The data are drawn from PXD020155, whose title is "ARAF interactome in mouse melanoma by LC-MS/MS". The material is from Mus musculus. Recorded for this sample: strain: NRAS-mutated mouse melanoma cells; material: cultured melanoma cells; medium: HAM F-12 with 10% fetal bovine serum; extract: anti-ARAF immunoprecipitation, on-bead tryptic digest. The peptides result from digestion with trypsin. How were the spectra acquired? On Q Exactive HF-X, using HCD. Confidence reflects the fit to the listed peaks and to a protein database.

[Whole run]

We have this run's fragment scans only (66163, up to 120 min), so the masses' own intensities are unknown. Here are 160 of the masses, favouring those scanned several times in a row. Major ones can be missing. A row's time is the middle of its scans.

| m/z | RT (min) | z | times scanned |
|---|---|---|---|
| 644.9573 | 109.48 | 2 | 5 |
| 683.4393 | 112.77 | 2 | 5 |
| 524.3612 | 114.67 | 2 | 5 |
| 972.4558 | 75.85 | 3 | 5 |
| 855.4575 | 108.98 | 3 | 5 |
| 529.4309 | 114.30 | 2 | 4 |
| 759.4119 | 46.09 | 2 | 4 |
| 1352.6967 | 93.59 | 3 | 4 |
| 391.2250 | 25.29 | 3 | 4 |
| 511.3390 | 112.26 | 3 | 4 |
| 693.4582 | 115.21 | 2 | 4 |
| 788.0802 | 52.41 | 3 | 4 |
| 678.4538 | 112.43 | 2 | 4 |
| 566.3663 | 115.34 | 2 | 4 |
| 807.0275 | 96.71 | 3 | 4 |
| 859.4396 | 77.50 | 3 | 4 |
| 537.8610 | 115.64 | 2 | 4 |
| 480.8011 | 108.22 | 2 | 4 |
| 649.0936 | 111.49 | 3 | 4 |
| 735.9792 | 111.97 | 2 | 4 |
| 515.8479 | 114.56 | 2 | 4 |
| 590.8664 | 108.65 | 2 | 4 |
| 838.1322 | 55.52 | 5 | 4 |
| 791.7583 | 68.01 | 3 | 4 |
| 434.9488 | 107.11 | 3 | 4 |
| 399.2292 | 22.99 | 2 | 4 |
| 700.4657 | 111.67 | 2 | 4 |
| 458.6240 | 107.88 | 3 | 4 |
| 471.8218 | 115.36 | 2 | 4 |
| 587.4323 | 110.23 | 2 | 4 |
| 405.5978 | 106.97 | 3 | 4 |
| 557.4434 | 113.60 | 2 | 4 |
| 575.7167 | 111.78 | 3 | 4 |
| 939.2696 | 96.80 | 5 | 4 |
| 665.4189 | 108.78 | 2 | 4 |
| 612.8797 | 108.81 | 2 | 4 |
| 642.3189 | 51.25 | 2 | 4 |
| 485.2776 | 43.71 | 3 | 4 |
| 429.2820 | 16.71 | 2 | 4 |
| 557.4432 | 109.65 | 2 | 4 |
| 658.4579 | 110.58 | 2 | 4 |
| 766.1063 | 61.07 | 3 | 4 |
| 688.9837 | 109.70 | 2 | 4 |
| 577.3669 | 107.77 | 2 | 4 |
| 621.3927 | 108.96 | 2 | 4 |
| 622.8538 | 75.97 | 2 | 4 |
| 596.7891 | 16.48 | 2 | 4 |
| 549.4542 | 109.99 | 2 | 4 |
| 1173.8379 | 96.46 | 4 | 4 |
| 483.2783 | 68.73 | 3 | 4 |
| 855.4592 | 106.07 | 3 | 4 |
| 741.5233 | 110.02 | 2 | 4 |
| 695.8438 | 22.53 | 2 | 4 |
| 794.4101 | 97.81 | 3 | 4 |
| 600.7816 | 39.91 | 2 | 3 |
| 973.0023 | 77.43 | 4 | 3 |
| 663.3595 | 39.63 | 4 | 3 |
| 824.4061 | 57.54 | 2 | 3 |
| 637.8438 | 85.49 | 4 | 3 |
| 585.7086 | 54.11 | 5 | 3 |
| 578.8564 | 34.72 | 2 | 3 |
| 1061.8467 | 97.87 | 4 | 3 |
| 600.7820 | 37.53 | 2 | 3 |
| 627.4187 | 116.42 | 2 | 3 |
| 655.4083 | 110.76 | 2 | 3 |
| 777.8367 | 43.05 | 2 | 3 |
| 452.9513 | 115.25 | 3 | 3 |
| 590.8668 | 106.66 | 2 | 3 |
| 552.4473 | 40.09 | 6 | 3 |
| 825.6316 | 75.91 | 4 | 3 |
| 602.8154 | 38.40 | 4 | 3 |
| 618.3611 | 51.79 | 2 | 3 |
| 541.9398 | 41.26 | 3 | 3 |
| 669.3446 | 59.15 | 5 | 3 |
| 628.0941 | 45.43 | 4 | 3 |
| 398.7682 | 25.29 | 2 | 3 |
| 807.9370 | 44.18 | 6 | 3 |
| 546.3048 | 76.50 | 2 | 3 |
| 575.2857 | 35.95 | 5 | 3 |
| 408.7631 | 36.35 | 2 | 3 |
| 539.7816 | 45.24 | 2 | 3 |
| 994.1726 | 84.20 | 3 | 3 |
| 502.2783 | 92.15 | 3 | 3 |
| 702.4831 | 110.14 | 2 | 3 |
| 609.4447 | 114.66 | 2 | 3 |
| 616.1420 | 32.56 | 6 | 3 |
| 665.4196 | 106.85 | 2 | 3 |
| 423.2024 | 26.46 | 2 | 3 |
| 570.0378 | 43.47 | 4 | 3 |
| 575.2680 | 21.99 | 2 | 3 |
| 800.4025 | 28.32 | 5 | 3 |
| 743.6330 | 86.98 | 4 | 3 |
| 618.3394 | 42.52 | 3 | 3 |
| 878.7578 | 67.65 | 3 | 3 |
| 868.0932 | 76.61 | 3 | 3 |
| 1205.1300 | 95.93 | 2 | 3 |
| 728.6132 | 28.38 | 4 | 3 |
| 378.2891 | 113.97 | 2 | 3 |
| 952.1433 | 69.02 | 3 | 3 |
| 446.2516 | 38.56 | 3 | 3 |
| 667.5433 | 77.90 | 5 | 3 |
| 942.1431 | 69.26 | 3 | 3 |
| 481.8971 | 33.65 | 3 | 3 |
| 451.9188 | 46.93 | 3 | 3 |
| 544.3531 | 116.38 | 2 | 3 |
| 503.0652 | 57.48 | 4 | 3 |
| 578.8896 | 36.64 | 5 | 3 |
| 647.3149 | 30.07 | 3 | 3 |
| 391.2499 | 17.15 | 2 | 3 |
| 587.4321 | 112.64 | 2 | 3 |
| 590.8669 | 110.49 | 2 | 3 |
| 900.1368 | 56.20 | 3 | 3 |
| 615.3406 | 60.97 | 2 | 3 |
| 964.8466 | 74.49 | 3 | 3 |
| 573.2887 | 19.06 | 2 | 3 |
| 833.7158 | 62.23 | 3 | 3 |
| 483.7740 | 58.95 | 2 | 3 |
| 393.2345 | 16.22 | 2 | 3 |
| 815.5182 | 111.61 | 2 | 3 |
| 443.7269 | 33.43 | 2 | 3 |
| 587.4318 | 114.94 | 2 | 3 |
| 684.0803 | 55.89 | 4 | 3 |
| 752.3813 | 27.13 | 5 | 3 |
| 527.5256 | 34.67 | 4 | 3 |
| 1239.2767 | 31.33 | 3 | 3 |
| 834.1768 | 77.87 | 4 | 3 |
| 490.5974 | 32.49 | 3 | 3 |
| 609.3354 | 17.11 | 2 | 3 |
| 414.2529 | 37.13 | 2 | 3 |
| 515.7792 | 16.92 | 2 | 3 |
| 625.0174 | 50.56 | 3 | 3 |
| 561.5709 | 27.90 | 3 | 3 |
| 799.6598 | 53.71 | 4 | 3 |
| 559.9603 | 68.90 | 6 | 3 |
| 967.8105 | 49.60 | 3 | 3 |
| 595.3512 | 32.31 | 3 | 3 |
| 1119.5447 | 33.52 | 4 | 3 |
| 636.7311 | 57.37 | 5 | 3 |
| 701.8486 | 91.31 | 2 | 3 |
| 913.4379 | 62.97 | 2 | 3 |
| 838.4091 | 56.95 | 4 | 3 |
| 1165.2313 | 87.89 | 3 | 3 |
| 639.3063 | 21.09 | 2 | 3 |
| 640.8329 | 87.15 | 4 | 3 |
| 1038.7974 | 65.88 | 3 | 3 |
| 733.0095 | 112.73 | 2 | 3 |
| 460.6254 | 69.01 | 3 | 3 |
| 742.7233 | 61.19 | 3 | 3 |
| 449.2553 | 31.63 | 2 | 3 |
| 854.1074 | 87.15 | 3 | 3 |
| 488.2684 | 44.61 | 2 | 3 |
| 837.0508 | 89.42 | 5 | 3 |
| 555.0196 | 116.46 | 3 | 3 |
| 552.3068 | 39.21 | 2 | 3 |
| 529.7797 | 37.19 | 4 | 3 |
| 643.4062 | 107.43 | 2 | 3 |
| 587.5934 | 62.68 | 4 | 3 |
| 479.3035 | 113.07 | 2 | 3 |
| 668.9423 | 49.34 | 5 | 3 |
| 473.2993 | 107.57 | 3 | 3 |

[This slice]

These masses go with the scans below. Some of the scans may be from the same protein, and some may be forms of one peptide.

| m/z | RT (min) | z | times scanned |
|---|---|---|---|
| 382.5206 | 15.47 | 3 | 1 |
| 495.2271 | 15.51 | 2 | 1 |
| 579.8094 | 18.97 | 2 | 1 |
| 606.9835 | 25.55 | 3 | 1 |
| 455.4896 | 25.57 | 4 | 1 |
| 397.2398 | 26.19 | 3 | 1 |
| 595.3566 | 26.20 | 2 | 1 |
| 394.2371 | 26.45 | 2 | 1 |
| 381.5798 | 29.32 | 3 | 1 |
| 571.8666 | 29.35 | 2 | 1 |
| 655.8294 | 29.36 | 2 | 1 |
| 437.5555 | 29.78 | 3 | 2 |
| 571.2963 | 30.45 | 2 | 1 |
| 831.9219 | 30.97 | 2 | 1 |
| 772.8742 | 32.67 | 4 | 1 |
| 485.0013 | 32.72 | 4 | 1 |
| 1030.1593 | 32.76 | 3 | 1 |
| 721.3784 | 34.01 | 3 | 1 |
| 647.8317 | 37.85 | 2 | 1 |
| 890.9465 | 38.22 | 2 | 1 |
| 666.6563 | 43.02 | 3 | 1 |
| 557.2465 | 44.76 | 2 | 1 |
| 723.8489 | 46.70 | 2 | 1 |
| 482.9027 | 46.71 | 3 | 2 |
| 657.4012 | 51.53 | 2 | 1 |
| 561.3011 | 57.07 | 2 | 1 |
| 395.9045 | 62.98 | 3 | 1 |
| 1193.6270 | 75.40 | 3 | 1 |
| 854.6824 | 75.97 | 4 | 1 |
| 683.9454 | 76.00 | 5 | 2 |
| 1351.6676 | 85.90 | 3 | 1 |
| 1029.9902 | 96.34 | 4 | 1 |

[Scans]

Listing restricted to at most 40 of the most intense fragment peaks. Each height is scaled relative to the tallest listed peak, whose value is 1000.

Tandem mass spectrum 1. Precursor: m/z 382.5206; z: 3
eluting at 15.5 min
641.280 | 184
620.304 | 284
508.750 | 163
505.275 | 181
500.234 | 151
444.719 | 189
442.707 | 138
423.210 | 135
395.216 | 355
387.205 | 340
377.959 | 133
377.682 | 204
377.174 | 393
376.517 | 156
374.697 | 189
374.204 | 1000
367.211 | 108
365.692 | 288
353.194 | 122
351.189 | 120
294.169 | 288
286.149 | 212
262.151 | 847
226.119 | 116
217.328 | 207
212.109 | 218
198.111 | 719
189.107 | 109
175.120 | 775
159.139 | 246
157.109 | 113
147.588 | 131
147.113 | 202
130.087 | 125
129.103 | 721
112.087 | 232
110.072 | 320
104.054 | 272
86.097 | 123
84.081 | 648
Likeliest peptide: RHTMDKDSR
Certainty: 99%
From: Serine/threonine-protein kinase WNK1 (Wnk1, P83741)
Peak annotations:
175.12  y1
262.15  y2
377.17  y3
505.28  y4
620.30  y5
294.17  b2
147.59  b2++
395.22  b3
198.11  b3++
641.28  b5
442.71  b7++
157.11  y1-H2O
189.11  b3-H2O++
376.52  p-H2O+++
84.08  imm(K-NH3)
104.05  imm(M)
110.07  imm(H)
112.09  imm(R-NH3)

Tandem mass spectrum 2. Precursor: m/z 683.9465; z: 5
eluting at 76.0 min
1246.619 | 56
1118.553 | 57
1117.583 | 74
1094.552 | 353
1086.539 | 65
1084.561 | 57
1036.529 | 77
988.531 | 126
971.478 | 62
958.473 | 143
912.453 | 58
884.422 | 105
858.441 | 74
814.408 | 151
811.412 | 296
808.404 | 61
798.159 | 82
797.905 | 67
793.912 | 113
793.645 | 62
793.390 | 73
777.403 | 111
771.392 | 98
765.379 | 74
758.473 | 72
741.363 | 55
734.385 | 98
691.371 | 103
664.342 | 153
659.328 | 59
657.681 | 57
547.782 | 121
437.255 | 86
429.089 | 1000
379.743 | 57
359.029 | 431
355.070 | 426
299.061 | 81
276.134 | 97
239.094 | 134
Likeliest peptide: DLLNHAFFQEETGVRVELAEEDDGEKIAIK
Certainty: 90%
From: Serine/threonine-protein kinase WNK1 (Wnk1, P83741)
Peak annotations:
758.47  y7
379.74  y7++
437.26  y8++
988.53  y9
1117.58  y10
1246.62  y11
659.33  y12++
657.68  y18+++
1036.53  y19++
691.37  y19+++
734.39  y20+++
777.40  y21+++
664.34  b6
811.41  b7
958.47  b8
1086.54  b9
771.39  y14-H2O++
793.39  b7-H2O

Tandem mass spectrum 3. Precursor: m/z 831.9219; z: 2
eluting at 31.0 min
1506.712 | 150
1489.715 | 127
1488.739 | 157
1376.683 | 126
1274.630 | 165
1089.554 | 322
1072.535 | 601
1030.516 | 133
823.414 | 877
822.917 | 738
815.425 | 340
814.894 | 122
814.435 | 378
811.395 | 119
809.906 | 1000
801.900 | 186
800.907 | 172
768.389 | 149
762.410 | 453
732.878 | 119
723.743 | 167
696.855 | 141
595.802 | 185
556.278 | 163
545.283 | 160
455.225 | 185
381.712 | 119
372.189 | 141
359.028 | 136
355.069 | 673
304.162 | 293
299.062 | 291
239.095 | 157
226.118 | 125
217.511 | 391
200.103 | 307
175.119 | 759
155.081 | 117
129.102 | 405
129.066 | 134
Likeliest peptide: GAAATTTPTEHRFFR
Certainty: 99%
From: Serine/threonine-protein kinase WNK1 (Wnk1, P83741)
Peak annotations:
175.12  y1
762.41  y5
1089.55  y8
545.28  y8++
595.80  y9++
696.86  y11++
129.07  b2
200.10  b3
372.19  b5
1488.74  b14
1072.54  y8-NH3
1274.63  y10-NH3
455.23  b6-H2O
556.28  b7-H2O
822.92  p-H2O++
823.41  p-NH3++

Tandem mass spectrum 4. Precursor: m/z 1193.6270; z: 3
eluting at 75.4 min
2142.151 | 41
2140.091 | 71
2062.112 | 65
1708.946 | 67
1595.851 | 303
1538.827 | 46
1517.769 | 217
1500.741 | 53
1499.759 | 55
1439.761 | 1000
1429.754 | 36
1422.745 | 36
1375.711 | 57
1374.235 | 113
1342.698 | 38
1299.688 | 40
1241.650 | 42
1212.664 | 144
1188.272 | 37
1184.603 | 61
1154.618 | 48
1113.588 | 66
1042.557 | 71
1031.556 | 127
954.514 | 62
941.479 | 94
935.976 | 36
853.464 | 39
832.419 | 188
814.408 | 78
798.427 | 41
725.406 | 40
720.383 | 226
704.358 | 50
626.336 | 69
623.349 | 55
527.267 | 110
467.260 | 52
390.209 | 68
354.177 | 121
Likeliest peptide: LEGEFKQPIAVSSMPQQIGVPTSSLTQVVHSAGR
Certainty: 99%
From: Serine/threonine-protein kinase WNK1 (Wnk1, P83741)
Peak annotations:
390.21  y4
527.27  y5
626.34  y6
725.41  y7
853.46  y8
954.51  y9
1154.62  y11
1241.65  y12
1342.70  y13
1439.76  y14
720.38  y14++
1538.83  y15
1595.85  y16
798.43  y16++
1708.95  y17
2062.11  y20
1031.56  y20++
1374.24  y27++
704.36  b6
832.42  b7
1042.56  b9
1113.59  b10
1212.66  b11
1299.69  b12
1517.77  b14
935.98  b17++
2140.09  b20
1422.75  y14-NH3
1429.75  y28-NH3++
814.41  b7-H2O
1499.76  b14-H2O
1500.74  b14-NH3
354.18  internal PQQ
467.26  internal PQQI
623.35  internal PQQIGV

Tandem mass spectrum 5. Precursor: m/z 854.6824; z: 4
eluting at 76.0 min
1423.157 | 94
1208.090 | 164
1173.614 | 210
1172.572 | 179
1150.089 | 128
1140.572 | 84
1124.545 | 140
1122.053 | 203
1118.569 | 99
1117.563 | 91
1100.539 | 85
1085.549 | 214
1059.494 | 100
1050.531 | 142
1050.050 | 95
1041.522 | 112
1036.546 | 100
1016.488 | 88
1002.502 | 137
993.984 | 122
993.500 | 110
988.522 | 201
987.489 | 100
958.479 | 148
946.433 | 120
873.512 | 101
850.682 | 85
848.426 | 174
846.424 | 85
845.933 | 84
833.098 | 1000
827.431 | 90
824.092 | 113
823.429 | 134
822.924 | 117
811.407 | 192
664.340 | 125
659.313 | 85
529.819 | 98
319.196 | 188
Same neutral mass as scan 2, at another charge and at about the same time. Recurring here: that scan's b6, b7, b8, y9, y10 and y19++.
Likeliest peptide: DLLNHAFFQEETGVRVELAEEDDGEKIAIK
Certainty: 90%
From: Serine/threonine-protein kinase WNK1 (Wnk1, P83741)
Peak annotations:
873.51  y8
988.52  y9
1117.56  y10
1036.55  y19++
987.49  y26+++
664.34  b6
811.41  b7
958.48  b8
993.50  b17++
1050.05  b18++
1085.55  b19++
1150.09  b20++
1100.54  y10-NH3
1041.52  b18-NH3++
1118.57  y10 isotope

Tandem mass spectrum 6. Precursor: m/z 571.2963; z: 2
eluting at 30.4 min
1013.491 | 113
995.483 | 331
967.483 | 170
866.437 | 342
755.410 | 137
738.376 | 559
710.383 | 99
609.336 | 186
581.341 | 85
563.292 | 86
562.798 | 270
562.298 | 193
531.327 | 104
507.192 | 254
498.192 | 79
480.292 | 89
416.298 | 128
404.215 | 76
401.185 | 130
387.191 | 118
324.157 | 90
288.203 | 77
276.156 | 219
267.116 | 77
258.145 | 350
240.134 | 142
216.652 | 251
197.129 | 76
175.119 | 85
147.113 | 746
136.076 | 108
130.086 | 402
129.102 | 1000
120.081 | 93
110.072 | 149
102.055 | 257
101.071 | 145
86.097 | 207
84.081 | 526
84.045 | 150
Likeliest peptide: [-17.0265]-QLVREEQEK
Certainty: 99%
From: Serine/threonine-protein kinase WNK1 (Wnk1, P83741)
Peak annotations:
147.11  y1
276.16  y2
404.22  y3
480.29  b4
609.34  b5
738.38  b6
866.44  b7
995.48  b8
129.10  y1-H2O
130.09  y1-NH3
258.15  y2-H2O
387.19  y3-NH3
84.05  a1
197.13  a2
581.34  a5
710.38  a6
967.48  a8
84.08  imm(K-NH3)
86.10  imm(L/I)
101.07  imm(Q)
102.06  imm(E)

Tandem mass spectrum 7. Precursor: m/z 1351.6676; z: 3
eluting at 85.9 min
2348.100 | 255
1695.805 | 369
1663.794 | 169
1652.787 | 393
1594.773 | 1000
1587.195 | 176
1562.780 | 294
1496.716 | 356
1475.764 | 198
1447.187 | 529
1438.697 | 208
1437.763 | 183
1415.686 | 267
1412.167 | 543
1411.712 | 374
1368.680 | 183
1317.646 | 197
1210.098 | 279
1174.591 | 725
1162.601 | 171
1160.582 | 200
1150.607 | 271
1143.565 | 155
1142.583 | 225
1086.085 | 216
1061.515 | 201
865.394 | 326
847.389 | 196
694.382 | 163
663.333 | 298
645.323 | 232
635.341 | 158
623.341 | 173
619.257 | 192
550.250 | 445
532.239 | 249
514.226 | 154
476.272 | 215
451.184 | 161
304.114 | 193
Likeliest peptide: VFTSDISDPVVASTSQAPGM[+15.9949]NLSHSASSLSLQQAFSELK
Certainty: 90%
From: Serine/threonine-protein kinase WNK1 (Wnk1, P83741)
Peak annotations:
476.27  y4
623.34  y5
694.38  y6
1150.61  y10
1437.76  y13
1174.59  y22++
1210.10  y23++
1317.65  y25++
1447.19  y28++
1496.72  y29++
1695.81  y33++
550.25  b5
663.33  b6
865.39  b8
1061.52  b10
1160.58  b11
1438.70  y28-NH3++
532.24  b5-H2O
645.32  b6-H2O
847.39  b8-H2O
1142.58  b11-H2O
635.34  a6
304.11  internal TSD
451.18  internal FTSD

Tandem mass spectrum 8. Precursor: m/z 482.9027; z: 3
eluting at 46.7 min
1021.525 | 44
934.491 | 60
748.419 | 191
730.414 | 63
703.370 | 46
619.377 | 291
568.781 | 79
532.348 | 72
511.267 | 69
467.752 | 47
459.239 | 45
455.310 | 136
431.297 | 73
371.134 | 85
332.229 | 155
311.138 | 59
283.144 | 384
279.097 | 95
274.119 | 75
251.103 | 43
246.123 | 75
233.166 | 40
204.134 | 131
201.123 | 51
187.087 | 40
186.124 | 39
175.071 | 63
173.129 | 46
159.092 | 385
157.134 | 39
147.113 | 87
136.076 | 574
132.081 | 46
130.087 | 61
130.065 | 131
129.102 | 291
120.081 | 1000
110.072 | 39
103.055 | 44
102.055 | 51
Likeliest peptide: FYDSWESTVKGK
Certainty: 99%
From: Serine/threonine-protein kinase WNK1 (Wnk1, P83741)
Peak annotations:
147.11  y1
204.13  y2
332.23  y3
431.30  y4
532.35  y5
619.38  y6
748.42  y7
934.49  y8
467.75  y8++
1021.53  y9
511.27  y9++
568.78  y10++
311.14  b2
129.10  y1-H2O
130.09  y1-NH3
186.12  y2-H2O
730.41  y7-H2O
459.24  y8-NH3++
283.14  a2
173.13  internal TV-CO
201.12  internal TV
246.12  internal SW-CO
251.10  internal YD-CO
274.12  internal SW
279.10  internal YD
102.06  imm(E)
120.08  imm(F)
136.08  imm(Y)
159.09  imm(W)

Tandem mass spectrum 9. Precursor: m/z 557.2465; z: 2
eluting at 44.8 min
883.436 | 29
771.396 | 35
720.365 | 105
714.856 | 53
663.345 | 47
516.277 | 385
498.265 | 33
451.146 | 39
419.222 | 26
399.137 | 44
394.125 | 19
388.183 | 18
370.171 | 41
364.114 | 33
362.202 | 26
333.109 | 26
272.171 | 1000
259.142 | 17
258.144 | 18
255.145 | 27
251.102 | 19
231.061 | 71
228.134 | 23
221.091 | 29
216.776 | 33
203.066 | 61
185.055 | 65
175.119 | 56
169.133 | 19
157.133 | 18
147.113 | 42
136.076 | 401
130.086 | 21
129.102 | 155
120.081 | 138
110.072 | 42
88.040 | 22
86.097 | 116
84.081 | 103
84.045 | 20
Likeliest peptide: DDYGFPGSQK
Certainty: 99%
From: Serine/threonine-protein kinase WNK1 (Wnk1, P83741)
Peak annotations:
147.11  y1
362.20  y3
419.22  y4
516.28  y5
663.35  y6
720.37  y7
883.44  y8
231.06  b2
394.13  b3
451.15  b4
129.10  y1-H2O
130.09  y1-NH3
258.14  y2-NH3
498.27  y5-H2O
88.04  a1
203.07  a2
221.09  internal YG
370.17  internal PGSQ
84.05  imm(Q-NH3)
84.08  imm(K-NH3)
120.08  imm(F)
136.08  imm(Y)

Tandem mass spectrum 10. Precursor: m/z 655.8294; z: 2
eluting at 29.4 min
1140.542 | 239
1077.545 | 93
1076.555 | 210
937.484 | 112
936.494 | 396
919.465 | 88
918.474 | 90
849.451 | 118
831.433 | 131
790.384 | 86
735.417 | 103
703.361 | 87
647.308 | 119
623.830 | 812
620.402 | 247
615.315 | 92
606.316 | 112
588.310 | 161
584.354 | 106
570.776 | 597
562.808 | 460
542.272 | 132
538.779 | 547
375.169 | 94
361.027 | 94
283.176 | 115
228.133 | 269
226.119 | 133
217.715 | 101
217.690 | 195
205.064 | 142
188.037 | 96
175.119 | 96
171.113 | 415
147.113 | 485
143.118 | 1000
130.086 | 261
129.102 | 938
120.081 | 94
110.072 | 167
Likeliest peptide: AVGM[+15.9949]SNDGRFLK
Certainty: 99%
From: Serine/threonine-protein kinase WNK1 (Wnk1, P83741)
Peak annotations:
147.11  y1
735.42  y6
849.45  y7
936.49  y8
542.27  y9++
1140.54  y10
570.78  y10++
171.11  b2
228.13  b3
375.17  b4
129.10  y1-H2O
130.09  y1-NH3
831.43  y7-H2O
918.47  y8-H2O
919.47  y8-NH3
538.78  y10-CH4SO++
143.12  a2
623.83  p-CH4SO++
647.31  p-NH3++
205.06  internal GM[+15.9949]
120.08  imm(F)

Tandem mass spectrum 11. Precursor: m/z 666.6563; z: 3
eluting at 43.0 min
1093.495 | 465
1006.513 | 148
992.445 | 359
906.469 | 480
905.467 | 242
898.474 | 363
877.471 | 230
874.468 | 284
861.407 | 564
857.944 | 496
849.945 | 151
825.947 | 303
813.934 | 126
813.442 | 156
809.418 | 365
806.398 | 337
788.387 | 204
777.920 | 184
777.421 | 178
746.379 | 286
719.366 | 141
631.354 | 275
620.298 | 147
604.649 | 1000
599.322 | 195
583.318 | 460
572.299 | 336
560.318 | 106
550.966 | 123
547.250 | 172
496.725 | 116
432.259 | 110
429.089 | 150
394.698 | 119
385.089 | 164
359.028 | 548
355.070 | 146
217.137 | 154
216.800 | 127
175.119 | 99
Likeliest peptide: MGRFQVSVTMDDAQKER
Certainty: 99%
From: Serine/threonine-protein kinase WNK1 (Wnk1, P83741)
Peak annotations:
175.12  y1
432.26  y3
560.32  y4
631.35  y5
746.38  y6
861.41  y7
992.45  y8
496.73  y8++
1093.50  y9
547.25  y9++
620.30  b5
719.37  b6
806.40  b7
905.47  b8
1006.51  b9
788.39  b7-H2O
394.70  b7-H2O++
877.47  a8

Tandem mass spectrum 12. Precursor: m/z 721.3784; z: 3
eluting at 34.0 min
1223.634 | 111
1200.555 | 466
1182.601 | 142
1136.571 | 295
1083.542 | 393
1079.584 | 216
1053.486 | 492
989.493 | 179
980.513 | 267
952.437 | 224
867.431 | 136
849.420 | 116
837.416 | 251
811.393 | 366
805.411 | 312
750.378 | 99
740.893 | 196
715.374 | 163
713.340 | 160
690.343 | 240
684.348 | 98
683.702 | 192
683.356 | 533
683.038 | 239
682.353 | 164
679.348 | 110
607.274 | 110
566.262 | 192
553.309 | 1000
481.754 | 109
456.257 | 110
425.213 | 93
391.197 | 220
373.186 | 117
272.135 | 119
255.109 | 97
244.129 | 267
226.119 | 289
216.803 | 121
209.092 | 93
Likeliest peptide: DRPVSQPSLVGSKEEPPPSR
Certainty: 99%
From: Serine/threonine-protein kinase WNK1 (Wnk1, P83741)
Peak annotations:
456.26  y4
553.31  y5
682.35  y6
811.39  y7
1083.54  y10
1182.60  y11
683.04  y19+++
272.14  b2
867.43  b8
980.51  b9
1079.58  b10
1223.63  b12
740.89  b14++
805.41  b15++
255.11  b2-NH3
226.12  b4-NH3++
849.42  b8-H2O
425.21  b8-H2O++
481.75  b9-H2O++
715.37  p-H2O+++
Probable second peptide in the scan: DKFTDSAIAM[+15.9949]NSK (2+, m/z 722.34): b2 244.13, b3 391.20, y5 566.26, b5 607.27, y6 679.35, y7 750.38, y8 837.42, y9 952.44, y10 1053.49, y11 1200.56

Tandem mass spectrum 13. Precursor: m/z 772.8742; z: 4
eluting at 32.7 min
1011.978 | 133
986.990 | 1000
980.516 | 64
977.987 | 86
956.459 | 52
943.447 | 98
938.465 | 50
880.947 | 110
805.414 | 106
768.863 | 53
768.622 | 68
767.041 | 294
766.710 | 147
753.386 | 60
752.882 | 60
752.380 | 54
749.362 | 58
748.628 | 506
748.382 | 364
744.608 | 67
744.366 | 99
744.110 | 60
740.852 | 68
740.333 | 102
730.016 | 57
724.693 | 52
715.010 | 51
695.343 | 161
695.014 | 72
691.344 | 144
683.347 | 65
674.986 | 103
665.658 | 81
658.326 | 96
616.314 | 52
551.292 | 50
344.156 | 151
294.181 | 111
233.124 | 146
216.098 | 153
Likeliest peptide: DRPVSQPSLVGSKEEPPPSRSGSGSGGAS[+79.9663]AK
Certainty: 25%
Could also be: DRPVSQPSLVGSKEEPPPSRSGSGS[+79.9663]GGASAK, probability 20%; DRPVSQPSLVGSKEEPPPSRSGS[+79.9663]GSGGASAK, probability 5%; anything else, probability 50%
From: Serine/threonine-protein kinase WNK1 (Wnk1, P83741), if the peptide is right
Peak annotations (top candidate):
740.33  y16++
683.35  b6
980.52  b9
805.41  b15++
616.31  y8-H3PO4
691.34  y16-H3PO4++
956.46  y21-H3PO4++
748.38  p-H3PO4++++
768.62  p-NH3++++
748.63  p-H3PO4++++ isotope

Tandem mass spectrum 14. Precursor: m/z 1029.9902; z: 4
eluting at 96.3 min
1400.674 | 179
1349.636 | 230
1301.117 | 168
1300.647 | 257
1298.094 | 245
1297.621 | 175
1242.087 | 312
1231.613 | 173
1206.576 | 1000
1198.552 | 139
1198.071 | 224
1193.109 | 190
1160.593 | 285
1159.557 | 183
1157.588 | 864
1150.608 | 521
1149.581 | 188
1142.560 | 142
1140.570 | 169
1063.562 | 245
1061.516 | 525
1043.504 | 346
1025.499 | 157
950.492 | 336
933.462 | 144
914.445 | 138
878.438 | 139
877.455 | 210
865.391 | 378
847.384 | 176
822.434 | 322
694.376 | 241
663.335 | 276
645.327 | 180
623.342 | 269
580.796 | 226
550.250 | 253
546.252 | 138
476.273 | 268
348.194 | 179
Likeliest peptide: VFTSDISDPVVASTSQAPGMNLSHSAS[+79.9663]SLSLQQAFSELK
Certainty: 30%
Could also be: VFTSDISDPVVASTSQAPGMNLSHS[+79.9663]ASSLSLQQAFSELK, probability 20%; VFTSDISDPVVASTSQAPGMNLSHSASS[+79.9663]LSLQQAFSELK, probability 20%; VFTSDISDPVVASTSQAPGMNLS[+79.9663]HSASSLSLQQAFSELK, probability 15%; anything else, probability 15%
From: Serine/threonine-protein kinase WNK1 (Wnk1, P83741)
Peak annotations (top candidate):
476.27  y4
623.34  y5
694.38  y6
822.43  y7
950.49  y8
1063.56  y9
1150.61  y10
1206.58  y22++
1242.09  y23++
1349.64  y25++
348.19  b3
550.25  b5
663.34  b6
865.39  b8
1061.52  b10
1160.59  b11
1231.61  b12
933.46  y8-NH3
1157.59  y22-H3PO4++
1198.07  y22-NH3++
1193.11  y23-H3PO4++
1297.62  y24-NH3++
645.33  b6-H2O
847.38  b8-H2O
1043.50  b10-H2O
1142.56  b11-H2O
1300.65  b13-H2O
1025.50  p-H2O++++

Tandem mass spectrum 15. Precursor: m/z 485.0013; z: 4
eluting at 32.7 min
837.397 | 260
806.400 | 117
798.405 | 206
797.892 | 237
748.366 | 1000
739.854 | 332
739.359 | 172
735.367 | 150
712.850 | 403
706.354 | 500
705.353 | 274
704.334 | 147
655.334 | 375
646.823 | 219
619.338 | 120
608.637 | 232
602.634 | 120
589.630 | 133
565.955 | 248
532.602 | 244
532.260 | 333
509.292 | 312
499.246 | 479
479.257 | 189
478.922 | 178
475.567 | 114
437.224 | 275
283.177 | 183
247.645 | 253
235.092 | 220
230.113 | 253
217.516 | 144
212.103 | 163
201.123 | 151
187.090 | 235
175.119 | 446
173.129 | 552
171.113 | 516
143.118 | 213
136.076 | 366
Likeliest peptide: LGATVADSGVGRTEEYRR
Certainty: 99%
From: Serine/threonine-protein kinase WNK1 (Wnk1, P83741)
Peak annotations:
175.12  y1
247.65  y3++
655.33  y11++
437.22  y11+++
712.85  y12++
475.57  y12+++
748.37  y13++
499.25  y13+++
797.89  y14++
565.96  y15+++
589.63  y16+++
608.64  y17+++
171.11  b2
646.82  y11-NH3++
704.33  y12-NH3++
739.36  y13-H2O++
739.85  y13-NH3++
143.12  a2
173.13  internal TV-CO
201.12  internal TV
212.10  internal GAT-H2O
230.11  internal GAT
136.08  imm(Y)

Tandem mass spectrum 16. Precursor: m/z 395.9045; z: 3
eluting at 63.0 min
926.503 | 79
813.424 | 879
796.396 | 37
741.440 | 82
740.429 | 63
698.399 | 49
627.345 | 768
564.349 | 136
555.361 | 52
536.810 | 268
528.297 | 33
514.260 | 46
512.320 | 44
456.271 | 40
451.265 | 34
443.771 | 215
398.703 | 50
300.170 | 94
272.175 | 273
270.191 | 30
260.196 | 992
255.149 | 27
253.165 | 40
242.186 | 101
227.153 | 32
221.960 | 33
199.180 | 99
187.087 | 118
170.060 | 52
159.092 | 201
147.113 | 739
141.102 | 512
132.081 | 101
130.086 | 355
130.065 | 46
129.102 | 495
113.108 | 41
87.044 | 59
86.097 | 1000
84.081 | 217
Likeliest peptide: LWLRIEDIK
Certainty: 99%
From: Serine/threonine-protein kinase WNK1 (Wnk1, P83741)
Peak annotations:
147.11  y1
260.20  y2
443.77  y7++
536.81  y8++
300.17  b2
926.50  b7
129.10  y1-H2O
130.09  y1-NH3
242.19  y2-H2O
528.30  y8-NH3++
272.18  a2
270.19  internal LR
456.27  internal WLR
512.32  internal LRIE
514.26  internal RIED
84.08  imm(K-NH3)
86.10  imm(L/I)
159.09  imm(W)

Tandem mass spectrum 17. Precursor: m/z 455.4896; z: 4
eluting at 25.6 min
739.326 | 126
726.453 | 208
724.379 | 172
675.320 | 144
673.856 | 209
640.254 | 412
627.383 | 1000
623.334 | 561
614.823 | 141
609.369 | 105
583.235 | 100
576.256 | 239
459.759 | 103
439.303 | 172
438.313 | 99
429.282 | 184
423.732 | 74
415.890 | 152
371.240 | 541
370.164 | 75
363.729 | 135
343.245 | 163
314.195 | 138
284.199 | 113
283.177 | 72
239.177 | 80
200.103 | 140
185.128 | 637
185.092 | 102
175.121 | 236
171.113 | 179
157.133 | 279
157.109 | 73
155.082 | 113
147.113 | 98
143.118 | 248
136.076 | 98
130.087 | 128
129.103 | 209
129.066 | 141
Against scan 3, the neutral mass is about 156.10 Da heavier. Shared peaks include that scan's b2, b3 and y1. Moved by the same mass, divided by the ion's charge: scan 3's y8++ to 623.33 (y9++ here), y9++ to 673.86 (y10++ here).
Likeliest peptide: GAAATTTPTEHRFFRR
Certainty: 90%
From: Serine/threonine-protein kinase WNK1 (Wnk1, P83741)
Peak annotations:
175.12  y1
459.76  y6++
623.33  y9++
415.89  y9+++
673.86  y10++
724.38  y11++
129.07  b2
200.10  b3
157.11  y1-H2O
314.20  y2-NH3
614.82  y9-NH3++
Probable second peptide in the scan: ALVPTPGKK (2+, m/z 455.79): y1 147.11, b2 185.13, b3 284.20, y4 429.28, y6 627.38, y7 726.45

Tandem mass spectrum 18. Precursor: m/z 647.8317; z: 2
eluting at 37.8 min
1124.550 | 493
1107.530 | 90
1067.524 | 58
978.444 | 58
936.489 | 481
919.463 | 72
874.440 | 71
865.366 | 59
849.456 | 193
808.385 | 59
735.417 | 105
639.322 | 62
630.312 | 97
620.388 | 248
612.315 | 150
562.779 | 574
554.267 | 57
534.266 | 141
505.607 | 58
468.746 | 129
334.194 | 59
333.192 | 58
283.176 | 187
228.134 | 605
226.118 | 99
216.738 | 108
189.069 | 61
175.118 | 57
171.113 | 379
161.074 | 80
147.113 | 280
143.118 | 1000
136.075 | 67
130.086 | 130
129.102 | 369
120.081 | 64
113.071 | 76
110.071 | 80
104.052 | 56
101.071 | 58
Compared with scan 10, the neutral mass is about 16.00 Da lighter. The peaks in common include that scan's b2, b3, y1, y6, y7 and y8. Shifted by that mass, divided by the ion's charge: that scan's y9++ to 534.27, y10 to 1124.55, y10++ to 562.78.
Likeliest peptide: AVGMSNDGRFLK
Certainty: 99%
From: Serine/threonine-protein kinase WNK1 (Wnk1, P83741)
Peak annotations:
147.11  y1
620.39  y5
735.42  y6
849.46  y7
936.49  y8
468.75  y8++
1067.52  y9
534.27  y9++
1124.55  y10
562.78  y10++
612.32  y11++
171.11  b2
228.13  b3
129.10  y1-H2O
130.09  y1-NH3
919.46  y8-NH3
1107.53  y10-NH3
554.27  y10-NH3++
143.12  a2
639.32  p-NH3++
161.07  internal GM-CO
189.07  internal GM
104.05  imm(M)
120.08  imm(F)

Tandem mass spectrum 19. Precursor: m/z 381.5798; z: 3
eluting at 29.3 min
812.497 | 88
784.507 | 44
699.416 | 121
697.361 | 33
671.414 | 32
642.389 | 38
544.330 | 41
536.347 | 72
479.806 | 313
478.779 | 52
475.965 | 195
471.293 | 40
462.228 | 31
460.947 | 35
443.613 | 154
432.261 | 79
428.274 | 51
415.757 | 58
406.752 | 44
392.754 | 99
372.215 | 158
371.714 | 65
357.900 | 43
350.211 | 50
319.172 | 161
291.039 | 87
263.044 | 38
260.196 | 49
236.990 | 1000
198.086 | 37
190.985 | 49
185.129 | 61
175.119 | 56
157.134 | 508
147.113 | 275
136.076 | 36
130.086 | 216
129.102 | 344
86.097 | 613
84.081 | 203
Likeliest peptide: AIKDRVSLIK
Certainty: 99%
From: Serine/threonine-protein kinase WNK1 (Wnk1, P83741)
Peak annotations:
147.11  y1
260.20  y2
415.76  y7++
479.81  y8++
536.35  y9++
357.90  y9+++
185.13  b2
129.10  y1-H2O
130.09  y1-NH3
812.50  y7-H2O
406.75  y7-H2O++
471.29  y8-NH3++
157.13  a2
84.08  imm(K-NH3)
86.10  imm(L/I)

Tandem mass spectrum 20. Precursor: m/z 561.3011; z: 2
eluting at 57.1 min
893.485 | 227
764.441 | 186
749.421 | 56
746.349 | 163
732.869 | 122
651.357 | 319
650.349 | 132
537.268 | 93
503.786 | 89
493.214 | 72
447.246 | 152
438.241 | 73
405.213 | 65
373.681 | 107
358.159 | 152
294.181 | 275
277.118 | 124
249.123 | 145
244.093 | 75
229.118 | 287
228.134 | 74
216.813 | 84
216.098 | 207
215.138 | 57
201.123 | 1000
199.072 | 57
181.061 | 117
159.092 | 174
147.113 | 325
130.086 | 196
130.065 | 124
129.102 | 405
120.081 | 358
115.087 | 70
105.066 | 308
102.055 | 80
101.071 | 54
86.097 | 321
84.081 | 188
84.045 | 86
Likeliest peptide: DIEIGRGSFK
Certainty: 99%
From: Serine/threonine-protein kinase WNK1 (Wnk1, P83741) (or a close relative)
Peak annotations:
147.11  y1
294.18  y2
651.36  y6
764.44  y7
893.49  y8
447.25  y8++
503.79  y9++
229.12  b2
358.16  b3
129.10  y1-H2O
130.09  y1-NH3
201.12  a2
84.05  imm(E-H2O)
84.08  imm(K-NH3)
86.10  imm(L/I)
102.06  imm(E)
120.08  imm(F)

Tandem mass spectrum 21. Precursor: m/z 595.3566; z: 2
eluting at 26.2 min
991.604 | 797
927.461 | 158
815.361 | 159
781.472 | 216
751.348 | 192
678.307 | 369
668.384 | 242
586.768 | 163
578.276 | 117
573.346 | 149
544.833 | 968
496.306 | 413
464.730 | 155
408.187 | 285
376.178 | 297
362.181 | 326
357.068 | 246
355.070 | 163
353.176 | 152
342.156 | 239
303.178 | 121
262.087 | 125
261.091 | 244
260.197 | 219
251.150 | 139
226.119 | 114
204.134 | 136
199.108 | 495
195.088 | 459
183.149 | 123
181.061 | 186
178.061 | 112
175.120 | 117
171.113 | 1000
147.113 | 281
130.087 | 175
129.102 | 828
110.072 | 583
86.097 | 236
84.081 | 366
Likeliest peptide: TPPIIHRDLK
Certainty: 99%
From: Serine/threonine-protein kinase WNK1 (Wnk1, P83741) (or a close relative)
Peak annotations:
147.11  y1
260.20  y2
668.38  y5
781.47  y6
991.60  y8
496.31  y8++
544.83  y9++
199.11  b2
129.10  y1-H2O
130.09  y1-NH3
171.11  a2
251.15  internal IH
84.08  imm(K-NH3)
86.10  imm(L/I)
110.07  imm(H)

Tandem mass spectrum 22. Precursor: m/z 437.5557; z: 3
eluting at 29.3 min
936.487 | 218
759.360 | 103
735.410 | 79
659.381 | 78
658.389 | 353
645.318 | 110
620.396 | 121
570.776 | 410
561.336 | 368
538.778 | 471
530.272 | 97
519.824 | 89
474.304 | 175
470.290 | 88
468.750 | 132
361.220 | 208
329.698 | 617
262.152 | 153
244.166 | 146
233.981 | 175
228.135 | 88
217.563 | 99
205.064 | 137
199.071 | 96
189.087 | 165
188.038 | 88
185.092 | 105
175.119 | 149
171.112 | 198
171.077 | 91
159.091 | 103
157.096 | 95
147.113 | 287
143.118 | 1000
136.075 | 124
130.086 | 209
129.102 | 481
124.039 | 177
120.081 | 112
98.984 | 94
The same neutral mass as scan 10, in a different charge state and at about the same time. Shared peaks include scan 10's b2, b3, y1, y6, y8 and y10++.
Likeliest peptide: AVGM[+15.9949]SNDGRFLK
Certainty: 99%
From: Serine/threonine-protein kinase WNK1 (Wnk1, P83741)
Peak annotations:
147.11  y1
620.40  y5
735.41  y6
936.49  y8
468.75  y8++
570.78  y10++
171.11  b2
228.14  b3
129.10  y1-H2O
130.09  y1-NH3
538.78  y10-CH4SO++
143.12  a2
120.08  imm(F)
Probable second peptide in the scan: ESPSLVSR (2+, m/z 437.74): y1 175.12, y2 262.15, y3 361.22, y4 474.30, y5 561.34, y6 658.39

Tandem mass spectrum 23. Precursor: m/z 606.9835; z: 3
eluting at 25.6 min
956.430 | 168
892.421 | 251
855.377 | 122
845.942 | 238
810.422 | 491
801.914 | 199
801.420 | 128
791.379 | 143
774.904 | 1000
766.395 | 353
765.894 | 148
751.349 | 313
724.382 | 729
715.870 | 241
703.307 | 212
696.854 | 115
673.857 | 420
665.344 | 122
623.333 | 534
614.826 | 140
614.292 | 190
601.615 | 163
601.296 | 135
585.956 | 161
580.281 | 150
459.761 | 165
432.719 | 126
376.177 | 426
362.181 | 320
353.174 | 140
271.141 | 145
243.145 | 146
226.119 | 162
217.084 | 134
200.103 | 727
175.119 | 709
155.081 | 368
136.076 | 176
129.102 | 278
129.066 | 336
The same neutral mass as scan 17, at another charge and at about the same time. Shared peaks include scan 17's b2, b3, y1, y6++, y9++, y10++ and y11++.
Likeliest peptide: GAAATTTPTEHRFFRR
Certainty: 99%
From: Serine/threonine-protein kinase WNK1 (Wnk1, P83741)
Peak annotations:
175.12  y1
459.76  y6++
623.33  y9++
673.86  y10++
724.38  y11++
774.90  y12++
810.42  y13++
845.94  y14++
129.07  b2
200.10  b3
271.14  b4
665.34  y10-NH3++
715.87  y11-NH3++
765.89  y12-H2O++
766.40  y12-NH3++
801.42  y13-H2O++
801.91  y13-NH3++
243.15  a4
Probable second peptide in the scan: EERQAHLTNQYM[+15.9949]QR (3+, m/z 607.29): b5 614.29, b6 751.35, y6 855.38, y7 956.43

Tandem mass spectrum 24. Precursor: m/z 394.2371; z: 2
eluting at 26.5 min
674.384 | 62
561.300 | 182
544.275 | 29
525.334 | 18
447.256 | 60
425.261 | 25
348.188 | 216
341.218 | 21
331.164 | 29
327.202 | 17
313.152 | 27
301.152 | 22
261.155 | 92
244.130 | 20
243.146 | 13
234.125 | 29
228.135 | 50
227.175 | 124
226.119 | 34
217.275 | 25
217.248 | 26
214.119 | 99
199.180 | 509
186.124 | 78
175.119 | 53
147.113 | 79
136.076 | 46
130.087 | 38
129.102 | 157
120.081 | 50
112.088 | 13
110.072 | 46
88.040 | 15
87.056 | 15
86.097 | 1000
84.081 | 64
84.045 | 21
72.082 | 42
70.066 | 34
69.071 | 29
Likeliest peptide: ILNVSNK
Certainty: 99%
From: Serine/threonine-protein kinase WNK1 (Wnk1, P83741)
Peak annotations:
147.11  y1
261.16  y2
348.19  y3
447.26  y4
561.30  y5
674.38  y6
227.18  b2
341.22  b3
129.10  y1-H2O
130.09  y1-NH3
243.15  y2-H2O
244.13  y2-NH3
331.16  y3-NH3
544.28  y5-NH3
199.18  a2
186.12  internal NV-CO
214.12  internal NV
228.14  internal LN
301.15  internal NVS
327.20  internal LNV
72.08  imm(V)
84.08  imm(K-NH3)
86.10  imm(L/I)
87.06  imm(N)

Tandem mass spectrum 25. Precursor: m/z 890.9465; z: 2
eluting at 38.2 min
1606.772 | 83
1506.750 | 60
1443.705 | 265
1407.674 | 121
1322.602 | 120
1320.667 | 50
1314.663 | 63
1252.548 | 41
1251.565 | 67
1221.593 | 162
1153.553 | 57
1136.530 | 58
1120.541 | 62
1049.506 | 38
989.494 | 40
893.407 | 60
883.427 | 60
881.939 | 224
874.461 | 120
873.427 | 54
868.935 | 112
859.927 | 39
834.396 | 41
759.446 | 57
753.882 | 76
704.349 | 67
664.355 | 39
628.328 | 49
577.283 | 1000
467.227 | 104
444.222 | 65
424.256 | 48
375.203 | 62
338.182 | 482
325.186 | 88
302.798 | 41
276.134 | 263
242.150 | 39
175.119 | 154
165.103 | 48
Likeliest peptide: LGATVADSGVGRTEEYR
Certainty: 90%
From: Serine/threonine-protein kinase WNK1 (Wnk1, P83741)
Peak annotations:
175.12  y1
338.18  y2
467.23  y3
1153.55  y10
577.28  y10++
834.40  y16++
242.15  b3
628.33  b7
1314.66  b14
1443.71  b15
1606.77  b16
893.41  y7-NH3
1049.51  y9-NH3
1136.53  y10-NH3
1251.57  y11-NH3
1322.60  y12-NH3
325.19  b4-H2O
424.26  b5-H2O
881.94  p-H2O++
444.22  internal GRTE

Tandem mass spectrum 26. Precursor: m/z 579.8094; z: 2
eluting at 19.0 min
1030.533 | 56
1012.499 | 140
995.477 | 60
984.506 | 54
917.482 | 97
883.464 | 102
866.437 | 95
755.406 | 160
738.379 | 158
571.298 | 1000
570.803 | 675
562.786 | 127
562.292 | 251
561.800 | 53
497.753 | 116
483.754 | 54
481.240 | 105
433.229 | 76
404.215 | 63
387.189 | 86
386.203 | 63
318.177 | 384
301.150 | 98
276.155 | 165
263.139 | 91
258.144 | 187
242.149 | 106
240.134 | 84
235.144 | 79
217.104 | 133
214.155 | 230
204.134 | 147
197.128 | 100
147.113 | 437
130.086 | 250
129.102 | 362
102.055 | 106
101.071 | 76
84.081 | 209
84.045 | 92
Relative to scan 6, this peptide measures about 17.03 Da heavier. Shared peaks include scan 6's y1, y2 and y3. Moved by the same mass: that scan's b6 to 755.41, b7 to 883.46, b8 to 1012.50.
Likeliest peptide: QLVREEQEK
Certainty: 99%
From: Serine/threonine-protein kinase WNK1 (Wnk1, P83741)
Peak annotations:
147.11  y1
276.16  y2
404.22  y3
242.15  b2
755.41  b6
883.46  b7
1012.50  b8
129.10  y1-H2O
130.09  y1-NH3
258.14  y2-H2O
386.20  y3-H2O
387.19  y3-NH3
738.38  b6-NH3
866.44  b7-NH3
433.23  b7-H2O++
995.48  b8-NH3
497.75  b8-H2O++
101.07  a1
214.16  a2
984.51  a8
570.80  p-H2O++
571.30  p-NH3++
84.05  imm(E-H2O)
84.08  imm(K-NH3)
102.06  imm(E)

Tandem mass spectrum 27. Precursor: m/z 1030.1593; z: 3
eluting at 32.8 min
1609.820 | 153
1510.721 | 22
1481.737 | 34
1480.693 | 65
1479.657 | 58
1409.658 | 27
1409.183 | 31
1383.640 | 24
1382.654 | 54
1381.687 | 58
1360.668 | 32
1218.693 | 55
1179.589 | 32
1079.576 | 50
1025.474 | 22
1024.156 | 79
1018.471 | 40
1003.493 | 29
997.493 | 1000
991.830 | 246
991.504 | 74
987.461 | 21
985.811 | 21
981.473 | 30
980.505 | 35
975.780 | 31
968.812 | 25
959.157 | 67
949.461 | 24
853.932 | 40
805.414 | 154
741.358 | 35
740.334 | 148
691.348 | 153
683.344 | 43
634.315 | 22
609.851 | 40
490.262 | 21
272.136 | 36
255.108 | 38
Likeliest peptide: DRPVSQPSLVGSKEEPPPSRS[+79.9663]GSGSGGASAK
Certainty: 40%
Could also be: DRPVSQPSLVGSKEEPPPSRSGS[+79.9663]GSGGASAK, probability 35%; DRPVSQPSLVGSKEEPPPS[+79.9663]RSGSGSGGASAK, probability 15%; anything else, probability 10%
From: Serine/threonine-protein kinase WNK1 (Wnk1, P83741)
Peak annotations (top candidate):
490.26  y6
634.32  y8
1479.66  y16
740.33  y16++
1360.67  y28++
1409.18  y29++
272.14  b2
683.34  b6
980.51  b9
1079.58  b10
1609.82  b15
805.41  b15++
853.93  b16++
1003.49  y12-H3PO4
1381.69  y16-H3PO4
691.35  y16-H3PO4++
1510.72  y17-H3PO4
255.11  b2-NH3
1383.64  b28-H2O++
997.49  p-H3PO4+++
1024.16  p-H2O+++

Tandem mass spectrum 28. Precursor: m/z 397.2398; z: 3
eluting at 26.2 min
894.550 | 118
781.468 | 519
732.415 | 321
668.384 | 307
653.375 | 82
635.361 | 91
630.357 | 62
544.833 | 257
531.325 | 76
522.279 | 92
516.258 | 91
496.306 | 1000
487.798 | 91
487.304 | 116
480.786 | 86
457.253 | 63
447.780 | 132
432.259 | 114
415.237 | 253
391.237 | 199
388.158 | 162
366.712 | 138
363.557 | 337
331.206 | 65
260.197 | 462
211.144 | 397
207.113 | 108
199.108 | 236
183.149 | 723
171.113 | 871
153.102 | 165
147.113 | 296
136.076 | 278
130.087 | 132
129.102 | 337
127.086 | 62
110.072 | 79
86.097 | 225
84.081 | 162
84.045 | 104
Same neutral mass as scan 21, in a different charge state and at about the same time. Shared peaks include that scan's b2, y1, y2, y5, y6, y8++ and y9++.
Likeliest peptide: TPPIIHRDLK
Certainty: 99%
From: Serine/threonine-protein kinase WNK1 (Wnk1, P83741) (or a close relative)
Peak annotations:
147.11  y1
260.20  y2
531.33  y4
668.38  y5
781.47  y6
391.24  y6++
894.55  y7
447.78  y7++
496.31  y8++
331.21  y8+++
544.83  y9++
363.56  y9+++
199.11  b2
129.10  y1-H2O
130.09  y1-NH3
487.30  y8-H2O++
487.80  y8-NH3++
457.25  b8-NH3++
171.11  a2
183.15  internal PI-CO
211.14  internal PI
522.28  internal IHRD
732.42  internal PIIHRD
84.08  imm(K-NH3)
86.10  imm(L/I)
110.07  imm(H)

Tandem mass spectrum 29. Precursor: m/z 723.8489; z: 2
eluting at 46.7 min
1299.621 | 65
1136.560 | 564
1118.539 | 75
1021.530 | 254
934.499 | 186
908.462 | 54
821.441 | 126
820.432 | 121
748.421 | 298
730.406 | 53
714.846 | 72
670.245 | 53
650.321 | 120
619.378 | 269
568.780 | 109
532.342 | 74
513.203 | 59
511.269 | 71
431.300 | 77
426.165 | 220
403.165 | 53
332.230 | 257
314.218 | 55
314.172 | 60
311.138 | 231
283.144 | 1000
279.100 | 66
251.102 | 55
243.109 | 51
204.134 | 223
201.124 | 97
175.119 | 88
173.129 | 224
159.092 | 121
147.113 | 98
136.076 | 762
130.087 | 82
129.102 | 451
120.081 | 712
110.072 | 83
The same neutral mass as scan 8, in a different charge state and at about the same time. The peaks in common include scan 8's y4, y5, y6, y7, y8, y9, y9++ and y10++.
Likeliest peptide: FYDSWESTVKGK
Certainty: 99%
From: Serine/threonine-protein kinase WNK1 (Wnk1, P83741)
Peak annotations:
147.11  y1
204.13  y2
332.23  y3
431.30  y4
532.34  y5
619.38  y6
748.42  y7
934.50  y8
1021.53  y9
511.27  y9++
1136.56  y10
568.78  y10++
1299.62  y11
650.32  y11++
311.14  b2
426.17  b3
513.20  b4
129.10  y1-H2O
130.09  y1-NH3
314.22  y3-H2O
730.41  y7-H2O
1118.54  y10-H2O
283.14  a2
714.85  p-H2O++
173.13  internal TV-CO
201.12  internal TV
251.10  internal YD-CO
279.10  internal YD
120.08  imm(F)
136.08  imm(Y)
159.09  imm(W)

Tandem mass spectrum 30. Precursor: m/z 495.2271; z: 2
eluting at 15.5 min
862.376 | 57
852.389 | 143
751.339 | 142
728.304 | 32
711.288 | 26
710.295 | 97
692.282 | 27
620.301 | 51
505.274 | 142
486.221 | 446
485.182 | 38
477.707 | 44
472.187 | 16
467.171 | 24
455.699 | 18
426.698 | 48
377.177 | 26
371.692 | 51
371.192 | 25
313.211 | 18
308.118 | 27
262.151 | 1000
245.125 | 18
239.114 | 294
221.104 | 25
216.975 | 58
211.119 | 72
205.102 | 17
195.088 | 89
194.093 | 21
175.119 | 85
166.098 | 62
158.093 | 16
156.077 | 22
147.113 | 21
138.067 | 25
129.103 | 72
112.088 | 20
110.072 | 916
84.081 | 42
Relative to scan 1, this peptide measures about 156.10 Da lighter. The peaks in common include scan 1's y1, y2, y3, y4 and y5. Moved by the same mass: scan 1's b3 to 239.11 (b2 here), b5 to 485.18 (b4 here).
Likeliest peptide: HTMDKDSR
Certainty: 99%
From: Serine/threonine-protein kinase WNK1 (Wnk1, P83741)
Peak annotations:
175.12  y1
262.15  y2
377.18  y3
505.27  y4
620.30  y5
751.34  y6
852.39  y7
426.70  y7++
239.11  b2
485.18  b4
728.30  b6
158.09  y1-NH3
245.13  y2-NH3
221.10  b2-H2O
467.17  b4-H2O
710.30  b6-H2O
211.12  a2
486.22  p-H2O++
84.08  imm(K-NH3)
110.07  imm(H)
112.09  imm(R-NH3)

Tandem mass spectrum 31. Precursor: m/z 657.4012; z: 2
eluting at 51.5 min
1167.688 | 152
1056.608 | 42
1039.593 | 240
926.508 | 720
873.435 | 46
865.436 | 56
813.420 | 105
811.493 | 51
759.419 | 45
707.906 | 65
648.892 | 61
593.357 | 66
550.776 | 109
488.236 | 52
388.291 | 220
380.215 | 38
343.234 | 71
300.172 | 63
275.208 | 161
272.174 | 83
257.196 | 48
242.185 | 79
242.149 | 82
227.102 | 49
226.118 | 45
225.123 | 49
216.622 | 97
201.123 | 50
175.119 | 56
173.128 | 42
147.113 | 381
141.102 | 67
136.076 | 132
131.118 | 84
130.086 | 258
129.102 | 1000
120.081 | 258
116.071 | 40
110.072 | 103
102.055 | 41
Relative to scan 16, the neutral mass is about 128.10 Da heavier. Recurring here: scan 16's b2, b7 and y1. Moved by the same mass: scan 16's y2 to 388.29 (y3 here).
Likeliest peptide: LWLRIEDIKK
Certainty: 99%
From: Serine/threonine-protein kinase WNK1 (Wnk1, P83741)
Peak annotations:
147.11  y1
275.21  y2
388.29  y3
300.17  b2
926.51  b7
1039.59  b8
1167.69  b9
129.10  y1-H2O
130.09  y1-NH3
257.20  y2-H2O
272.17  a2
648.89  p-NH3++
242.19  internal IK
102.06  imm(E)

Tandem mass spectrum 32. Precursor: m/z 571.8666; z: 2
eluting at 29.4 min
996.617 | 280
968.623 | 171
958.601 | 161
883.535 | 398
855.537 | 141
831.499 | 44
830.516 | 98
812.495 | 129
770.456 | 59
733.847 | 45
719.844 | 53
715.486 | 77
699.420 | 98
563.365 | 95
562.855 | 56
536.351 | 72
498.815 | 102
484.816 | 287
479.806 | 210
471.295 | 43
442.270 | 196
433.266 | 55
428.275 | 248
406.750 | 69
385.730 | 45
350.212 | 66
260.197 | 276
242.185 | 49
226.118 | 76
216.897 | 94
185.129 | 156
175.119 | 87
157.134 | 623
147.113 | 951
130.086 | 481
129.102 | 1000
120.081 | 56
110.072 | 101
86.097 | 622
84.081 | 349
The same neutral mass as scan 19, at another charge and at about the same time. Recurring here: scan 19's b2, y1, y2, y8++ and y9++.
Likeliest peptide: AIKDRVSLIK
Certainty: 99%
From: Serine/threonine-protein kinase WNK1 (Wnk1, P83741)
Peak annotations:
147.11  y1
260.20  y2
715.49  y6
830.52  y7
958.60  y8
479.81  y8++
536.35  y9++
185.13  b2
770.46  b7
385.73  b7++
883.54  b8
442.27  b8++
996.62  b9
498.82  b9++
129.10  y1-H2O
130.09  y1-NH3
242.19  y2-H2O
812.50  y7-H2O
406.75  y7-H2O++
471.30  y8-NH3++
433.27  b8-H2O++
157.13  a2
855.54  a8
968.62  a9
562.86  p-H2O++
84.08  imm(K-NH3)
86.10  imm(L/I)

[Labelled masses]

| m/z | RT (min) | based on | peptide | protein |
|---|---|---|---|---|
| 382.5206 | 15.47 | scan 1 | RHTMDKDSR | Wnk1 |
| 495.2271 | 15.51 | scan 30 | HTMDKDSR | Wnk1 |
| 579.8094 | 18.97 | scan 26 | QLVREEQEK | Wnk1 |
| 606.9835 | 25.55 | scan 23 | GAAATTTPTEHRFFRR | Wnk1 |
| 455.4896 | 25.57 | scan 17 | GAAATTTPTEHRFFRR | Wnk1 |
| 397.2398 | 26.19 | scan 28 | TPPIIHRDLK | Wnk1 (or a close relative) |
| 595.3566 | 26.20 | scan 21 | TPPIIHRDLK | Wnk1 (or a close relative) |
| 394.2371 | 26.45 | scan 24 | ILNVSNK | Wnk1 |
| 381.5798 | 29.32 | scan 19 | AIKDRVSLIK | Wnk1 |
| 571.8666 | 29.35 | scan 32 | AIKDRVSLIK | Wnk1 |
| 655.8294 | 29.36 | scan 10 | AVGM[+15.9949]SNDGRFLK | Wnk1 |
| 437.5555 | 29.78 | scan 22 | AVGM[+15.9949]SNDGRFLK | Wnk1 |
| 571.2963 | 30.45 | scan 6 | [-17.0265]-QLVREEQEK | Wnk1 |
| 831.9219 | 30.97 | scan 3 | GAAATTTPTEHRFFR | Wnk1 |
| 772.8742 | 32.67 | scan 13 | DRPVSQPSLVGSKEEPPPSRSGSGSGGAS[+79.9663]AK (only a guess) | Wnk1, if the peptide is right |
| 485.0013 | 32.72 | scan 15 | LGATVADSGVGRTEEYRR | Wnk1 |
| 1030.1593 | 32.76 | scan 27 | DRPVSQPSLVGSKEEPPPSRS[+79.9663]GSGSGGASAK (site uncertain) | Wnk1 |
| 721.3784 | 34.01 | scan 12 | DRPVSQPSLVGSKEEPPPSR | Wnk1 |
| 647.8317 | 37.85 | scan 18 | AVGMSNDGRFLK | Wnk1 |
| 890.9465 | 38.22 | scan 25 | LGATVADSGVGRTEEYR | Wnk1 |
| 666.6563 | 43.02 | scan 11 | MGRFQVSVTMDDAQKER | Wnk1 |
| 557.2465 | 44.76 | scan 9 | DDYGFPGSQK | Wnk1 |
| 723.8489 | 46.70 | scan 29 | FYDSWESTVKGK | Wnk1 |
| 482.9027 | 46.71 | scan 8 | FYDSWESTVKGK | Wnk1 |
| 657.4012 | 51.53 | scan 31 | LWLRIEDIKK | Wnk1 |
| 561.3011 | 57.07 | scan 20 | DIEIGRGSFK | Wnk1 (or a close relative) |
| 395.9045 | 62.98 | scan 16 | LWLRIEDIK | Wnk1 |
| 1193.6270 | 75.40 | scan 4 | LEGEFKQPIAVSSMPQQIGVPTSSLTQVVHSAGR | Wnk1 |
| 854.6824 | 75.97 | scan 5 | DLLNHAFFQEETGVRVELAEEDDGEKIAIK | Wnk1 |
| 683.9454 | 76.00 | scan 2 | DLLNHAFFQEETGVRVELAEEDDGEKIAIK | Wnk1 |
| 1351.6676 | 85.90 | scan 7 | VFTSDISDPVVASTSQAPGM[+15.9949]NLSHSASSLSLQQAFSELK | Wnk1 |
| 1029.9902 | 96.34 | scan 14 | VFTSDISDPVVASTSQAPGMNLSHSAS[+79.9663]SLSLQQAFSELK (site uncertain) | Wnk1 |

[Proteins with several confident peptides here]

- Scans 1, 2, 3, 4, 5, 6, 7, 8, 9, 10, 11, 12, 14, 15, 16, 17, 18, 19, 20, 21, 22, 23, 24, 25, 26, 27, 28, 29, 30, 31 and 32: 22 peptides of Serine/threonine-protein kinase WNK1 (Wnk1, P83741). These scans cover residues 37-54, 56-80, 161-191, 211-222, 224-233, 283-294, 342-351, 472-511, 557-566, 573-581, 1117-1123, 1208-1251, 1268-1306 and 1852-1868 of its 2377 residues. 2 of the peptides could also come from a close relative. Scan 13 may belong here too.